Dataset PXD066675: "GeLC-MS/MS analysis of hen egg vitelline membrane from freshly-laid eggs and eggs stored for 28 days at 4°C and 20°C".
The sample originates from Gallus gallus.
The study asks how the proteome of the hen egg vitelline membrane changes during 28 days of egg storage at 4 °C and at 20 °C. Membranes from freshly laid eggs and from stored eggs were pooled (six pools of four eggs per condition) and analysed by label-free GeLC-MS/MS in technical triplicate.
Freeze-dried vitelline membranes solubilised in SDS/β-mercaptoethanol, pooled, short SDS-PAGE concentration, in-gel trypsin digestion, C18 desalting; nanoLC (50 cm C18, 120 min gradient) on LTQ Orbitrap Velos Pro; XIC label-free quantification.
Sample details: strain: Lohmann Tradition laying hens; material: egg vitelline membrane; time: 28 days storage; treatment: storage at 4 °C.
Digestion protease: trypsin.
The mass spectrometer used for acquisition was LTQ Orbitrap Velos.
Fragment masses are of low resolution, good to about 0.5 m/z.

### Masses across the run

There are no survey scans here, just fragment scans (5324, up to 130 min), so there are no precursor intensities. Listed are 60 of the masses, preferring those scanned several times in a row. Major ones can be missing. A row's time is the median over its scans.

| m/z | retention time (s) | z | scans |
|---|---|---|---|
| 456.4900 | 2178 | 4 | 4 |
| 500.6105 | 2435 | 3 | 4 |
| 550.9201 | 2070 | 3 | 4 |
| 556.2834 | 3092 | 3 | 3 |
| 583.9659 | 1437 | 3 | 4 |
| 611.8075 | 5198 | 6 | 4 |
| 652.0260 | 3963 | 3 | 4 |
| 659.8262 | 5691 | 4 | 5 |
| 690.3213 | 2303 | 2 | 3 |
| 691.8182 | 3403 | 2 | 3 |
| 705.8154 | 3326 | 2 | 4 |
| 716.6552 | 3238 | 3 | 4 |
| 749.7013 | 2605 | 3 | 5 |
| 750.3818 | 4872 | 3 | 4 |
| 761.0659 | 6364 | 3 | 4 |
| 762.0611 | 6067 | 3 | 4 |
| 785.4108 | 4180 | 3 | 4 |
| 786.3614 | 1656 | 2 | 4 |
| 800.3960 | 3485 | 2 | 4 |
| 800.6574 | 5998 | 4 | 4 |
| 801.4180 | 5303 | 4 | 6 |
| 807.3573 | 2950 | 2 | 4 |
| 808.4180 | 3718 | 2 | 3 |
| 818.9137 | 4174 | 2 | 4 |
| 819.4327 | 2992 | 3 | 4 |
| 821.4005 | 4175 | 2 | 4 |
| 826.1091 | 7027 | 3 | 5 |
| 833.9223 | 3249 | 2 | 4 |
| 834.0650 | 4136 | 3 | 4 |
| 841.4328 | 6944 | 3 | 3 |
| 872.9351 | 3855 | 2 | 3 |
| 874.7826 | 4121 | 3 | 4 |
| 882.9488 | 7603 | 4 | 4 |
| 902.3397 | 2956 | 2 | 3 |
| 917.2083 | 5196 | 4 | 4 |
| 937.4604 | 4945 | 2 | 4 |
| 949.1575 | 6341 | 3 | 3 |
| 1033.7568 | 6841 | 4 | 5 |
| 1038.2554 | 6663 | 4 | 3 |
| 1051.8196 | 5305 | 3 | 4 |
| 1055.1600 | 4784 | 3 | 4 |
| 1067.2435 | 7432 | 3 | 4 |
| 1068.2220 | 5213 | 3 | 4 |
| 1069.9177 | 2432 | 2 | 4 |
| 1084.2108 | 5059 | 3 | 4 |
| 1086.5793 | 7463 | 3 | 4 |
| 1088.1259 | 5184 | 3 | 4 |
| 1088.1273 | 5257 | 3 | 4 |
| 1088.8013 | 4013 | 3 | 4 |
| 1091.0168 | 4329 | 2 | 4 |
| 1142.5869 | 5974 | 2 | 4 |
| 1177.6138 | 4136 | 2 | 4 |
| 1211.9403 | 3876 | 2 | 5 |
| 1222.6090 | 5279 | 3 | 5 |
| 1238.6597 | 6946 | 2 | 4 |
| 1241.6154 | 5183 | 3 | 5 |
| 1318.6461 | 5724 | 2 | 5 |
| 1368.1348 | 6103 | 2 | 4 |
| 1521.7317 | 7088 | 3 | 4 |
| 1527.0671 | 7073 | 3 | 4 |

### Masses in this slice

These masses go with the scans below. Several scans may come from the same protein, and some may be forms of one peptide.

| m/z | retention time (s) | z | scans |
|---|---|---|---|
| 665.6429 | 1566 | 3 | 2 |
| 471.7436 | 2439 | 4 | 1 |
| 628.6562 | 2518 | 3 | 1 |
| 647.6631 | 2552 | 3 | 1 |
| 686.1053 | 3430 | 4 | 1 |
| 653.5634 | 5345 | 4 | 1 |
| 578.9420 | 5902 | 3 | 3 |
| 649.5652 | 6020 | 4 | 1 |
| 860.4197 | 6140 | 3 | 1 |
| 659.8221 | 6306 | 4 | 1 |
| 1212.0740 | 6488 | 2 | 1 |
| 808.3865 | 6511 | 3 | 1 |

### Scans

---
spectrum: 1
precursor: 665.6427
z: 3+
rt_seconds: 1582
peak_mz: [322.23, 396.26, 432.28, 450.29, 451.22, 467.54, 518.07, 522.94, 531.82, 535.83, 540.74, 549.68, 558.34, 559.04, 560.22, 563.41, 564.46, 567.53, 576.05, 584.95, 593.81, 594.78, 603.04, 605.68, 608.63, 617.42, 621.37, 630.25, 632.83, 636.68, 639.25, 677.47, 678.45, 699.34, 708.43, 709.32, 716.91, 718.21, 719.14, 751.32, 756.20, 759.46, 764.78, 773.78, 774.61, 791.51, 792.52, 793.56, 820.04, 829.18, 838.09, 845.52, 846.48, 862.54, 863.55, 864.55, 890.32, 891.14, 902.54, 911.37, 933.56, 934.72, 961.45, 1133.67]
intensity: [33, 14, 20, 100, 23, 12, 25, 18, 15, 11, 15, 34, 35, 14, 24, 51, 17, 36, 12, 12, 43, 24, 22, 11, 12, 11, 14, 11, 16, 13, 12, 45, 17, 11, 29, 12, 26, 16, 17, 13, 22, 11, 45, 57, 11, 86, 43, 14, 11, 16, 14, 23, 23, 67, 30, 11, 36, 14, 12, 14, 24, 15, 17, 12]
What each peak is: y2 +FR = 322.23; y3 +Q = 450.29; y4 +I = 563.41; y5 +N = 677.47; y6 +N = 791.51; y6^2 = 396.26; y7 +A = 862.54; y8 +A = 933.56; y8^2 = 467.54; y9^2 +T = 518.07; y11^2 +DD = 632.83; y17^2 = 890.32; b4 = 432.28; b6 +QG = 617.42; b10 = 961.45; b11^2 +T = 531.82; b12^2 +A = 567.53; b13^2 +A = 603.04; b15^2 +NN = 716.91; b16^2 +I = 773.78; y7-NH3 = 845.52; b11-H2O^2 = 522.94; b12-H2O^2 = 558.34; y17^3 or b13-H2O^2 = 593.81; y3+i = 451.22; y4+i = 564.46; y5+i = 678.45; y6+i = 792.52; y7+i = 863.55; y8+i = 934.72
Best candidate: SEKSQGGGDDTAANNIQFR, 99%
Protein: Vitelline membrane outer layer protein 1 (VMO1, P41366)

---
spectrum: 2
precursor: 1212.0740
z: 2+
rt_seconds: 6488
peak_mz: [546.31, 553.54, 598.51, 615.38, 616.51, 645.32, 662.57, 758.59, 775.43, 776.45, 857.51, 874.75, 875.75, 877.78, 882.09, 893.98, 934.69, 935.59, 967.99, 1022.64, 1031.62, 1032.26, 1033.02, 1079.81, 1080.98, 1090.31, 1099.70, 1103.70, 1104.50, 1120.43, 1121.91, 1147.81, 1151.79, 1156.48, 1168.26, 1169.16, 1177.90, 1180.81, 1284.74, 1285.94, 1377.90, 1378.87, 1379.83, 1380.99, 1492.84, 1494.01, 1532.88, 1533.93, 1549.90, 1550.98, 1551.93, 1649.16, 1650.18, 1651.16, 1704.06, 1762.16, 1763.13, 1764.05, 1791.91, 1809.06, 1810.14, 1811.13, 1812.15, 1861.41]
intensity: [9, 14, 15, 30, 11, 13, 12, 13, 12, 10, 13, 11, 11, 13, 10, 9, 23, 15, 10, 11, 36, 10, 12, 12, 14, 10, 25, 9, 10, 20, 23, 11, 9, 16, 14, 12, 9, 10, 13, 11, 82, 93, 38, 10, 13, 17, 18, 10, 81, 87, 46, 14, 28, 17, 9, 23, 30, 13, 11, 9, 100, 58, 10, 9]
What each peak is: y7 = 877.78; y8 +G = 934.69; y12 = 1377.90; y13 +D = 1492.84; y14 +G = 1549.90; y16 +LV = 1762.16; b7 = 775.43; y14-NH3 = 1532.88; b11 or y9-NH3 = 1103.70; y8+i = 935.59; y14-NH3+i = 1533.93; y14+i = 1550.98; y16+i = 1763.13
Best candidate: C[+57.0215]SDEAVLVGDGLSWGRFGPWSK, 90%
Protein: Vitelline membrane outer layer protein 1 (VMO1, P41366)

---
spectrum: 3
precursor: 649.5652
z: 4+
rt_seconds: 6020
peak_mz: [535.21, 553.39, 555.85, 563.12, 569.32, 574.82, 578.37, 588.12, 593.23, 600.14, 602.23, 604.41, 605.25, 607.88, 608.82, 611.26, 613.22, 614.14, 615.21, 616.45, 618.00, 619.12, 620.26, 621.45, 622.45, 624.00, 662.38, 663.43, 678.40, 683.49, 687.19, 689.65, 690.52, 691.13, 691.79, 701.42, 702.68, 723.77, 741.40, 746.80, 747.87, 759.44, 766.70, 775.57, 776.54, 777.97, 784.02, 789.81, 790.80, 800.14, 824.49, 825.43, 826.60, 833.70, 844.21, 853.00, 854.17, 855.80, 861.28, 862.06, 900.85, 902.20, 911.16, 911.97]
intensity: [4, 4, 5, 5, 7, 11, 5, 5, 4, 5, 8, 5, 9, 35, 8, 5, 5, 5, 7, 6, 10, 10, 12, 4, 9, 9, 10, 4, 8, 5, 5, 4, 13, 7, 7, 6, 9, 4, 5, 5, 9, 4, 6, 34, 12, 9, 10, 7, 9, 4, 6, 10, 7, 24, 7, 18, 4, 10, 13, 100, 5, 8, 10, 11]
What each peak is: y11^2 = 690.52; y13^2 +GL = 775.57; y15^2 +GD = 861.28; y16^2 +V = 911.16; y16^3 = 607.88; b5 = 563.12; b6 +V = 662.38; b6+i = 663.43
Best candidate: C[+57.0215]SDEAVLVGDGLSWGRFGPW[+15.9949]SKR, 10%; or C[+57.0215]SDEAVLVGDGLSW[+15.9949]GRFGPWSKR, 10%; or C[+57.0215]SDEAVLVGDGLSWGRFGP[+15.9949]WSKR, 5%
The peaks do not settle the modification site.
Protein: Vitelline membrane outer layer protein 1 (VMO1, P41366), if the peptide is right

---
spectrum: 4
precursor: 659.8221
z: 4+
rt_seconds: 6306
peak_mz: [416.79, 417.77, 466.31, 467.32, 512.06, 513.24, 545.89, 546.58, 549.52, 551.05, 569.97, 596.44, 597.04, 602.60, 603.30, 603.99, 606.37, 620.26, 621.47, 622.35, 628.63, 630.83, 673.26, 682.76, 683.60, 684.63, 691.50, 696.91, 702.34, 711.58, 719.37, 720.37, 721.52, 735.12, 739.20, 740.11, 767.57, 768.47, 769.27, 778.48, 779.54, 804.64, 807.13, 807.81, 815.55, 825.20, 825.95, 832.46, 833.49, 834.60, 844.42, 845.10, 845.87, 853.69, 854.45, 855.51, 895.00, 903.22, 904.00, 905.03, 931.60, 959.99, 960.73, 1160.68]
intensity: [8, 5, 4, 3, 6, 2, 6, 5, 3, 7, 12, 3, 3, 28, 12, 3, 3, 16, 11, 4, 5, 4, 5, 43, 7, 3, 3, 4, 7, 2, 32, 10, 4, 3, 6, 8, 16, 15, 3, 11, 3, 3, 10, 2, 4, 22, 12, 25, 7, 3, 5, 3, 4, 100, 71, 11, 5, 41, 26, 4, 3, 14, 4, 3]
What each peak is: y11^2 = 682.76; y12^2 +L = 739.20; y13^2 +G = 767.57; y14^2 +D = 825.20; y15^2 +G = 853.69; y16^2 +V = 903.22; y16^3 = 602.60; y17^2 +L = 959.99; b5 = 620.26; b6 +V = 719.37; b7 +L = 832.46; b7^2 = 416.79; b8 +V = 931.60; b11 +GDG = 1160.68; b6+i = 720.37; b7+i = 833.49
Best candidate: C[+57.0215]SD[+57.0215]EAVLVGDGLSWGRFGPWSKR, 25%; or [+57.0215]-C[+57.0215]SDEAVLVGDGLSWGRFGPWSKR, 25%; or C[+57.0215]SDE[+57.0215]AVLVGDGLSWGRFGPWSKR, 20%
The peaks do not settle the modification site.
Protein: Vitelline membrane outer layer protein 1 (VMO1, P41366), if the peptide is right

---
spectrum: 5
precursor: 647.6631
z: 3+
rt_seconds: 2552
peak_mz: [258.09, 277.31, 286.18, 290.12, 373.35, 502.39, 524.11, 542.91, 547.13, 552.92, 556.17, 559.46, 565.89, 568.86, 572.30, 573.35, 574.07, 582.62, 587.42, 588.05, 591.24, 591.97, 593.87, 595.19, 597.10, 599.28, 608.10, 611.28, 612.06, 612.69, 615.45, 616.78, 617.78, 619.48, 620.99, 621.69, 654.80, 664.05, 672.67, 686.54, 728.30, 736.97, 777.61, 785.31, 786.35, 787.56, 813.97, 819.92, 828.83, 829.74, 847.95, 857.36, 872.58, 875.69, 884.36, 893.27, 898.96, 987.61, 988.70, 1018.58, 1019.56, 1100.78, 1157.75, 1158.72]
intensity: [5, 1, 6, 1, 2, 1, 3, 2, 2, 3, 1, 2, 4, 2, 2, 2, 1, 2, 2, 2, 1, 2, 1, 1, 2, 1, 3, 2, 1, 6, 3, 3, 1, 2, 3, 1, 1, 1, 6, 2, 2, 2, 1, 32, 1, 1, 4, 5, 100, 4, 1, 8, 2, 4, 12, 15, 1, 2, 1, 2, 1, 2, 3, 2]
What each peak is: y5 = 615.45; y6 +A = 686.54; y10^2 = 587.42; y12^2 +GL = 672.67; y14^2 +PQ = 785.31; y15^2 +S = 828.83; y15^3 = 552.92; y16^2 +E = 893.27; b2 +[+57.0215]-VE = 286.18; b3 +S = 373.35; b16^2 or y16-H2O^2 = 884.36
Best candidate: [+57.0215]-VESPQGLRDDTALNNVR, 65%; or VE[+57.0215]SPQGLRDDTALNNVR, 15%
The peaks do not settle the modification site.
Protein: Vitelline membrane outer layer protein 1 (VMO1, P41366)

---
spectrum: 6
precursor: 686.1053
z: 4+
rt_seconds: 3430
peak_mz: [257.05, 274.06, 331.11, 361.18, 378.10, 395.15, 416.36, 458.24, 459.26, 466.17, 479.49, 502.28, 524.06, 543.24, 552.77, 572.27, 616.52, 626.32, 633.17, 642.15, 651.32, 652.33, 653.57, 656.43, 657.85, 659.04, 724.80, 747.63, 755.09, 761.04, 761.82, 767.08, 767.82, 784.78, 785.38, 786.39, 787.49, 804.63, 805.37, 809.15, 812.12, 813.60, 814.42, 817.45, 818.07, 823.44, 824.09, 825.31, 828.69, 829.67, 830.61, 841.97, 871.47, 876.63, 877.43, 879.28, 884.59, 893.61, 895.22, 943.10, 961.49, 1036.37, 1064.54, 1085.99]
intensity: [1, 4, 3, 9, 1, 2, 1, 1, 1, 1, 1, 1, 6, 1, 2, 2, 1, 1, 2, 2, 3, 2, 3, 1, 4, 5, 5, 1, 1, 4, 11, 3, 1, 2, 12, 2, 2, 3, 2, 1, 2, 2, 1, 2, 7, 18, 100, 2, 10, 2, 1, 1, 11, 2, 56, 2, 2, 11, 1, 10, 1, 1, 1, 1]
What each peak is: y15^2 = 828.69; y15^3 = 552.77; y21^3 = 804.63; b3 +IC[+57.0215]G = 331.11; y22^3 or b22^3 = 823.44
Best candidate: IC[+57.0215]GLQTK[+57.0215]VESPQGLRDDTALNNVR, 40%; or IC[+57.0215]GLQTKVE[+57.0215]SPQGLRDDTALNNVR, 20%; or IC[+57.0215]GLQTKVESPQGLRD[+57.0215]DTALNNVR, 5%
The peaks do not settle the modification site.
Protein: Vitelline membrane outer layer protein 1 (VMO1, P41366), if the peptide is right

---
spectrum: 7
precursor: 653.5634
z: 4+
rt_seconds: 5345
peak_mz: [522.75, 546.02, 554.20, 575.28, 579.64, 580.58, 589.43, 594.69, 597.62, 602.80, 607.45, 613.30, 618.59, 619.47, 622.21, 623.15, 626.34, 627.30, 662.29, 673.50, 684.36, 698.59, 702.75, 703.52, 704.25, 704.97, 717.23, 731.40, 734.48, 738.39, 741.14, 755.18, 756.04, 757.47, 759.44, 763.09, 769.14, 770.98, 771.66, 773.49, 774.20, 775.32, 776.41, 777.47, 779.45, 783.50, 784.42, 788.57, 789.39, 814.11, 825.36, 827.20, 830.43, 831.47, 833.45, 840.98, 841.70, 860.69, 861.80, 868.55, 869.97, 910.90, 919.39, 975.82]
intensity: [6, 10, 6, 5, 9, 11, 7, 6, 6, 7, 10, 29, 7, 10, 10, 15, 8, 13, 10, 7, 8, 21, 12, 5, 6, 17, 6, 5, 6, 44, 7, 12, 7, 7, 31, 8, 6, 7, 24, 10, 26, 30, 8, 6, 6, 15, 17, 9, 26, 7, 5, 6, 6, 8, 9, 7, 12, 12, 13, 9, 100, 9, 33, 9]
What each peak is: y5 = 673.50; y11^2 = 698.59; y12^2 +L = 755.18; y13^2 +G = 783.50; y14^2 +D = 840.98; y16^2 +VG = 919.39; y17^2 +L = 975.82; b6 = 662.29; b7 +L = 775.32; b7+i = 776.41
Best candidate: C[+57.0215]SDEAVLVGDGLSW[+31.9898]GRFGPWSKR, 20%; or C[+57.0215]SDEAVLVGDGLSWGRFGPW[+31.9898]SKR, 15%
The peaks do not settle the modification site.
Protein: Vitelline membrane outer layer protein 1 (VMO1, P41366), if the peptide is right

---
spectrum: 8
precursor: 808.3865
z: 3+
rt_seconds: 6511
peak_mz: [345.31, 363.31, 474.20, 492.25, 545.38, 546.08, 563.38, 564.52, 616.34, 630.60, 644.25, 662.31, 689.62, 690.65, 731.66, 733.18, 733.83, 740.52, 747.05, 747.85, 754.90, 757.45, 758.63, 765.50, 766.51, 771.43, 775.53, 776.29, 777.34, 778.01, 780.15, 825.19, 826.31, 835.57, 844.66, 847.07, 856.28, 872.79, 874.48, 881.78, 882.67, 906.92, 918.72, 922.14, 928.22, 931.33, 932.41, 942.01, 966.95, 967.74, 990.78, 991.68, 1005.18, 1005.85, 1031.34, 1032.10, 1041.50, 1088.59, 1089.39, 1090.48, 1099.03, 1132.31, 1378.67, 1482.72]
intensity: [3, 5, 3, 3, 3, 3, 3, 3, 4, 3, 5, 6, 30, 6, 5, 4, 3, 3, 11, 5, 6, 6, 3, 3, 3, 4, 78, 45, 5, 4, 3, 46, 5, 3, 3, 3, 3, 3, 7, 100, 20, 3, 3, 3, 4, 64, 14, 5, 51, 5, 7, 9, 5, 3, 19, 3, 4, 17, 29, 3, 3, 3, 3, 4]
What each peak is: y12^2 = 689.62; y13^2 +D = 747.05; y15^2 +VG = 825.19; y16^2 +L = 881.78; y18^2 +AV = 966.95; y19^2 +E = 1031.34; y20^2 +D = 1088.59; y21^2 +S = 1132.31; b3 +C[+57.0215]SD = 363.31; b4 +E = 492.25; b5 +A = 563.38; b6 +V = 662.31; b8 +LV = 874.48; b4-H2O = 474.20; b6-H2O = 644.25; b7-H2O = 757.45; y14^2 or b7 = 775.53; y17^2 or b9 = 931.33; b7-H2O+i = 758.63
Best candidate: C[+57.0215]SDEAVLVGDGLSWGRFGPWSK, 90%
Protein: Vitelline membrane outer layer protein 1 (VMO1, P41366)

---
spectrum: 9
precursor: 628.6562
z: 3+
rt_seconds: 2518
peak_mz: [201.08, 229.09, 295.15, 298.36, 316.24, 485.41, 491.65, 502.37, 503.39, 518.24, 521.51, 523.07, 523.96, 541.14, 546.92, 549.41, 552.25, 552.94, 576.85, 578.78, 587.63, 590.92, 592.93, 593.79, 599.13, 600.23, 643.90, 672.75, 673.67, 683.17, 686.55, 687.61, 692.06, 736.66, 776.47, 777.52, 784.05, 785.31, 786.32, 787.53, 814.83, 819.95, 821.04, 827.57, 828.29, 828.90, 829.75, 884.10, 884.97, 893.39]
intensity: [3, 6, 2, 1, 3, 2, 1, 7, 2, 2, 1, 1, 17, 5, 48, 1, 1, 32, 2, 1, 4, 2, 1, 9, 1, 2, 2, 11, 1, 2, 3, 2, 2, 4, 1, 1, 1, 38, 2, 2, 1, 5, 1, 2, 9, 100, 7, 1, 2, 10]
What each peak is: y4 = 502.37; y6 +AL = 686.55; y10^2 = 587.63; y12^2 +GL = 672.75; y13^2 +Q = 736.66; y14^2 +P = 785.31; y14^3 = 523.96; y15^2 +S = 828.90; y15^3 = 552.94; y16^2 +E = 893.39; b2 +VE = 229.09; b3 +S = 316.24; b13^2 = 692.06; y4+i = 503.39; y6+i = 687.61
Best candidate: VESPQGLRDDTALNNVR, 99%
Protein: Vitelline membrane outer layer protein 1 (VMO1, P41366)

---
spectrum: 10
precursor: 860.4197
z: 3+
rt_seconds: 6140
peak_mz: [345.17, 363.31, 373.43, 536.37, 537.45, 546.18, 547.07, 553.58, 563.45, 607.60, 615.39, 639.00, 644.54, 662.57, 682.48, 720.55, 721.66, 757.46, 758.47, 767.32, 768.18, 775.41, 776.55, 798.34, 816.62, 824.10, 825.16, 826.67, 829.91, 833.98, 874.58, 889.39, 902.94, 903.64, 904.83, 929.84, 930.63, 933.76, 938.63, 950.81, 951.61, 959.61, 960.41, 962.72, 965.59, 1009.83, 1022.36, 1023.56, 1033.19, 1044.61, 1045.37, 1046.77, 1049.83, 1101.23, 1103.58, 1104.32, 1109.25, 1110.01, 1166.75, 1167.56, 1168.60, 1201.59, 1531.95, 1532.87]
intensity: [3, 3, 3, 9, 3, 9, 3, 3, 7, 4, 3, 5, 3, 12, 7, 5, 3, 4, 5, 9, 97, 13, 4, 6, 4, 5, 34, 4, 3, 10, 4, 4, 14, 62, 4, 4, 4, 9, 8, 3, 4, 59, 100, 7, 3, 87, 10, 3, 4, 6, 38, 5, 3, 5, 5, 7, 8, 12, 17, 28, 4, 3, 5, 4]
Against scan 8, the neutral mass is about 156.10 Da heavier. Shared peaks include that scan's b3, b5, b6 and b8. Moved by the same mass, divided by the ion's charge: scan 8's y12^2 to 767.32 (y13^2 here), y13^2 to 825.16 (y14^2 here), y15^2 to 902.94 (y16^2 here), y16^2 to 959.61 (y17^2 here), y19^2 to 1109.25 (y20^2 here).
What each peak is: y9^2 = 546.18; y10^2 +W = 639.00; y11^2 +S = 682.48; y13^2 +GL = 767.32; y14^2 +D = 825.16; y16^2 +VG = 902.94; y17^2 +L = 959.61; y20^2 +EAV = 1109.25; y21^2 +D = 1166.75; b3 +C[+57.0215]SD = 363.31; b5 +EA = 563.45; b6 +V = 662.57; b7 +L = 775.41; b8 +V = 874.58; b10 +GD = 1046.77; b11 +G = 1103.58; y3-NH3 = 373.43; b6-H2O = 644.54; b7-H2O = 757.46; b7+i = 776.55
Best candidate: C[+57.0215]SDEAVLVGDGLSWGRFGPWSKR, 99%
Protein: Vitelline membrane outer layer protein 1 (VMO1, P41366)

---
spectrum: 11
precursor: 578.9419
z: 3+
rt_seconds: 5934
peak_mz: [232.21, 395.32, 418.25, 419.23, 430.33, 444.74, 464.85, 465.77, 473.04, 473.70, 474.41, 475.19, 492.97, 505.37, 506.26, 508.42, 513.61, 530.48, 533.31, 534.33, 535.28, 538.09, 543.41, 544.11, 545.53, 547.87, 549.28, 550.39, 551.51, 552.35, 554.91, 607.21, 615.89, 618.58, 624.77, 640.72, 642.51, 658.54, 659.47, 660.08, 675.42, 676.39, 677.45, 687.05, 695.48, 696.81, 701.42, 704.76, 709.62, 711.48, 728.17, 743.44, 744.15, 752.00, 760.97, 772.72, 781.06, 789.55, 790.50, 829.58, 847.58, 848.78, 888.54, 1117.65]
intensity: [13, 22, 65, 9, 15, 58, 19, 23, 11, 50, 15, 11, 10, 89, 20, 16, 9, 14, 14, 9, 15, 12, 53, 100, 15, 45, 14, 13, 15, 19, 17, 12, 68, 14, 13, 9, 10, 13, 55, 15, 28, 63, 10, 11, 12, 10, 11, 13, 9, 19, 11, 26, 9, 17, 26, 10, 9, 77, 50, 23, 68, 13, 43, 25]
What each peak is: y2 +GR = 232.21; y3 +W = 418.25; y4 +S = 505.37; y5 +L = 618.58; y6 +G = 675.42; y7 +D = 790.50; y8 +G = 847.58; y10^2 +LV = 530.48; b6 = 676.39; b7 +L = 789.55; b8 +V = 888.54; b8^2 = 444.74; b11 +GDG = 1117.65; b13^2 +LS = 659.47; b14-H2O^2 = 743.44; a5 = 549.28; b9^2 or y9^2 = 473.70; y15^2 or b15^2 = 781.06; y3+i = 419.23; b6+i = 677.45; y8+i = 848.78
Best candidate: C[+71.0371]SDEAVLVGDGLSWGR, 65%
Protein: Vitelline membrane outer layer protein 1 (VMO1, P41366), if the peptide is right

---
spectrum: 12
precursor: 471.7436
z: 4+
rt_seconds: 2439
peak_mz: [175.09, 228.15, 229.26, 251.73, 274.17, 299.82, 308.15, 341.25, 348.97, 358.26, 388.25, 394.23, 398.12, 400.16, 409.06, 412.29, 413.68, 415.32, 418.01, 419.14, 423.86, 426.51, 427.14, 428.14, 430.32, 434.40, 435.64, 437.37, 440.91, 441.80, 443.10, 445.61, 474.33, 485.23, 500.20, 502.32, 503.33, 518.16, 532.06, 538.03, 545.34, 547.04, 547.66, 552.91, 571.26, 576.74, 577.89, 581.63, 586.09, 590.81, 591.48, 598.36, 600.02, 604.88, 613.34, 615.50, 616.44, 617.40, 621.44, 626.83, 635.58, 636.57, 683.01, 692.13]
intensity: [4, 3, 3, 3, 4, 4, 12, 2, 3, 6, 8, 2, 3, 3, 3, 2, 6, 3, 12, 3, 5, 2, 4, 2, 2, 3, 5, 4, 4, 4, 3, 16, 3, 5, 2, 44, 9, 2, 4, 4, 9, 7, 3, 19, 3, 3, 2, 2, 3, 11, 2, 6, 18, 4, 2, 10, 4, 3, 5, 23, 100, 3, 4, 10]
Same neutral mass as scan 9, at another charge. The peaks in common include that scan's b2, b13^2, y4 and y15^3.
What each peak is: y1 +R = 175.09; y2 +V = 274.17; y3 +N = 388.25; y4 +N = 502.32; y5 +L = 615.50; y5^2 = 308.15; y15^3 = 552.91; b2 +VE = 229.26; b11^2 = 600.02; b12^2 +A = 635.58; b13^2 +L = 692.13; b11-H2O^2 = 590.81; y4+i = 503.33; y5+i = 616.44
Best candidate: VESPQGLRDDTALNNVR, 99%
Protein: Vitelline membrane outer layer protein 1 (VMO1, P41366)

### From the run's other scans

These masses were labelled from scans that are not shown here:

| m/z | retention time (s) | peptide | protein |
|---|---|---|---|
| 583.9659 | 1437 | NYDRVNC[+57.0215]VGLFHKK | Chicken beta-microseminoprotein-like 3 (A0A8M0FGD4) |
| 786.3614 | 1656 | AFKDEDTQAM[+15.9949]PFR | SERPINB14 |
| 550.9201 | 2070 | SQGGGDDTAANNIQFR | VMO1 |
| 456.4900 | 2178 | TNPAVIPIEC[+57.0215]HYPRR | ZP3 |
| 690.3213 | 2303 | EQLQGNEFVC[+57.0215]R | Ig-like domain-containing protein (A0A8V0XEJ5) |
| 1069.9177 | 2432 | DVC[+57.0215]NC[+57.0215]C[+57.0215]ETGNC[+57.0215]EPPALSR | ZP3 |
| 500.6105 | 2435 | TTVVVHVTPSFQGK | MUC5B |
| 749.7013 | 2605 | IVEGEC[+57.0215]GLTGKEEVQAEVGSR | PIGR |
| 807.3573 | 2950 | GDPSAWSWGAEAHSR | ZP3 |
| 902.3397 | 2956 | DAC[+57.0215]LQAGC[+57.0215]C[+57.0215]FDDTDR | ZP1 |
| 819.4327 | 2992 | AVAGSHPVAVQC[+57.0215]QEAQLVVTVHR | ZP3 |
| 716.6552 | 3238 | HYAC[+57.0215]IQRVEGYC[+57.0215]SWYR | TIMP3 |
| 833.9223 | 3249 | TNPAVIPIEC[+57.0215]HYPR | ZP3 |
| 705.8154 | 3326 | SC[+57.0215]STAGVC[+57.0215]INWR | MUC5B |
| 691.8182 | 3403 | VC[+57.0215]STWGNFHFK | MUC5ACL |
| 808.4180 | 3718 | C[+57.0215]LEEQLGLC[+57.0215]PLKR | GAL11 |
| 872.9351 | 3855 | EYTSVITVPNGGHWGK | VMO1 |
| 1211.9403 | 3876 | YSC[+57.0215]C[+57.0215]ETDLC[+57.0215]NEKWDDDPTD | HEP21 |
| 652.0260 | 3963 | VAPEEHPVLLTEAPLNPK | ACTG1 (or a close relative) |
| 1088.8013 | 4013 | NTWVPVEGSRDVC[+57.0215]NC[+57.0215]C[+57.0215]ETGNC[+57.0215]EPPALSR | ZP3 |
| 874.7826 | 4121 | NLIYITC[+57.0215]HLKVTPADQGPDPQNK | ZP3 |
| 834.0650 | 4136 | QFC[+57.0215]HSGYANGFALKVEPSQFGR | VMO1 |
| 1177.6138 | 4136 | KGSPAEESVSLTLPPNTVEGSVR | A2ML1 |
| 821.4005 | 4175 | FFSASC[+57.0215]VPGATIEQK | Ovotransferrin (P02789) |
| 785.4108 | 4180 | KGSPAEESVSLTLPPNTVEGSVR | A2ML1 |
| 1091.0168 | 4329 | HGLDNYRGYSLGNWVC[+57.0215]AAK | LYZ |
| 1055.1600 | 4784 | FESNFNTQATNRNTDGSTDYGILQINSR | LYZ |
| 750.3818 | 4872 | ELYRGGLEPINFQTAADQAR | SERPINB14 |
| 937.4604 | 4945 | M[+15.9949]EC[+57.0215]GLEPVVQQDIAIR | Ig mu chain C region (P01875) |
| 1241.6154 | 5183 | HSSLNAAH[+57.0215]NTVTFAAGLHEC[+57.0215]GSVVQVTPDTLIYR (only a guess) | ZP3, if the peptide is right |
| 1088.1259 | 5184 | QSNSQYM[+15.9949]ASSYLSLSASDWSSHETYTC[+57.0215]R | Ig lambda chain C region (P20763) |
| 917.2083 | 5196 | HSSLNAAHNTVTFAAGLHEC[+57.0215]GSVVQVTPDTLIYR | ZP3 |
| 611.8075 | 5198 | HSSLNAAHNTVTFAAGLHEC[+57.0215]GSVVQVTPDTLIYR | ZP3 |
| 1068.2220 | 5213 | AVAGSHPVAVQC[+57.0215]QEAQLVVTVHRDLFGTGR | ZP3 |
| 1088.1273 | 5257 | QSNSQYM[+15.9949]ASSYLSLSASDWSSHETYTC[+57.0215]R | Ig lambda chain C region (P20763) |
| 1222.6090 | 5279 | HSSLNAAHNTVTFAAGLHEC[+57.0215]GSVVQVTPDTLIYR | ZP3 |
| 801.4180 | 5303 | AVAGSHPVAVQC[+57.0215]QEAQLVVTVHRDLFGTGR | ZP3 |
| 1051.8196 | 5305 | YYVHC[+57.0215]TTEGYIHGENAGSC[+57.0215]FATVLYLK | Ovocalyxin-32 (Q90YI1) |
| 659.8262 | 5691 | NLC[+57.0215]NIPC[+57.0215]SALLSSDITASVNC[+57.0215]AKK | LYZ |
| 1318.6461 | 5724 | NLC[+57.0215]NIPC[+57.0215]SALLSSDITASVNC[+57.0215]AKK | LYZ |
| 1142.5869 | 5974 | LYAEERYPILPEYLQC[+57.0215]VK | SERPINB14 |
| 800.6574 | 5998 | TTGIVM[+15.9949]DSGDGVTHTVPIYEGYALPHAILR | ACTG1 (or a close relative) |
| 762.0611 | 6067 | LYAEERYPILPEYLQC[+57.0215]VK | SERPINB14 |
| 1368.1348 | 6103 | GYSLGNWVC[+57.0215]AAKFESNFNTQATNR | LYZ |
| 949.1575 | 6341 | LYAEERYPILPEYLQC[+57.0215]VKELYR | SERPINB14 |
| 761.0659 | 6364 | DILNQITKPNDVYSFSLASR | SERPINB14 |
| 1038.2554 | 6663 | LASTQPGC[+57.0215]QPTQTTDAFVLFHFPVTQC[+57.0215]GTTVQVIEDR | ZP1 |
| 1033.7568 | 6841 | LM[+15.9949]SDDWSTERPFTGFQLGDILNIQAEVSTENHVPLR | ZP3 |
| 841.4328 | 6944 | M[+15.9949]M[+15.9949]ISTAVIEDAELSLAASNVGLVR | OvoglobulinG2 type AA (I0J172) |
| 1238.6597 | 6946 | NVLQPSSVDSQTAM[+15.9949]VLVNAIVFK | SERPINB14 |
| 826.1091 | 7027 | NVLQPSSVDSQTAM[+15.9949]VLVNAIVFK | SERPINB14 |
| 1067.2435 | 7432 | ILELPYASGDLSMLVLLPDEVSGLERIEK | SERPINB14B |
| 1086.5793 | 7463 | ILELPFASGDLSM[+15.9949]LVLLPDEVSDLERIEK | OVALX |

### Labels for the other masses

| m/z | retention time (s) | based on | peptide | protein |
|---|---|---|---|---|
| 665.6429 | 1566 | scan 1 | SEKSQGGGDDTAANNIQFR | VMO1 |
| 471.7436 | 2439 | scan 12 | VESPQGLRDDTALNNVR | VMO1 |
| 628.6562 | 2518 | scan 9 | VESPQGLRDDTALNNVR | VMO1 |
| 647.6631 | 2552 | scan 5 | [+57.0215]-VESPQGLRDDTALNNVR (site uncertain) | VMO1 |
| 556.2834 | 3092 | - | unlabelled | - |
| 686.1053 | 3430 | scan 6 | IC[+57.0215]GLQTK[+57.0215]VESPQGLRDDTALNNVR (only a guess) | VMO1, if the peptide is right |
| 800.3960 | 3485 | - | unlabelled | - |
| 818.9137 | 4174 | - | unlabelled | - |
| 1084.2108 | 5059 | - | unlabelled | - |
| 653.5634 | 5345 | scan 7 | C[+57.0215]SDEAVLVGDGLSW[+31.9898]GRFGPWSKR (only a guess) | VMO1, if the peptide is right |
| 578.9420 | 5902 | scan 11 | C[+71.0371]SDEAVLVGDGLSWGR (uncertain) | VMO1, if the peptide is right |
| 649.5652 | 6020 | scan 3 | C[+57.0215]SDEAVLVGDGLSWGRFGPW[+15.9949]SKR (only a guess) | VMO1, if the peptide is right |
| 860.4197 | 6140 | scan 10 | C[+57.0215]SDEAVLVGDGLSWGRFGPWSKR | VMO1 |
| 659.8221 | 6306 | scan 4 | C[+57.0215]SD[+57.0215]EAVLVGDGLSWGRFGPWSKR (only a guess) | VMO1, if the peptide is right |
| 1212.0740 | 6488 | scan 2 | C[+57.0215]SDEAVLVGDGLSWGRFGPWSK | VMO1 |
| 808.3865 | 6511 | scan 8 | C[+57.0215]SDEAVLVGDGLSWGRFGPWSK | VMO1 |
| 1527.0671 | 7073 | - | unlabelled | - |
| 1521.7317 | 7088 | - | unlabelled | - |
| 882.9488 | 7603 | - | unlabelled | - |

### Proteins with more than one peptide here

- Scans 1, 2, 5, 8, 9, 10 and 12: 4 peptides of Vitelline membrane outer layer protein 1 (VMO1, P41366). These scans cover residues 111-152 and 162-178 of its 183 residues. Scans 3, 4, 6, 7 and 11 may belong here too.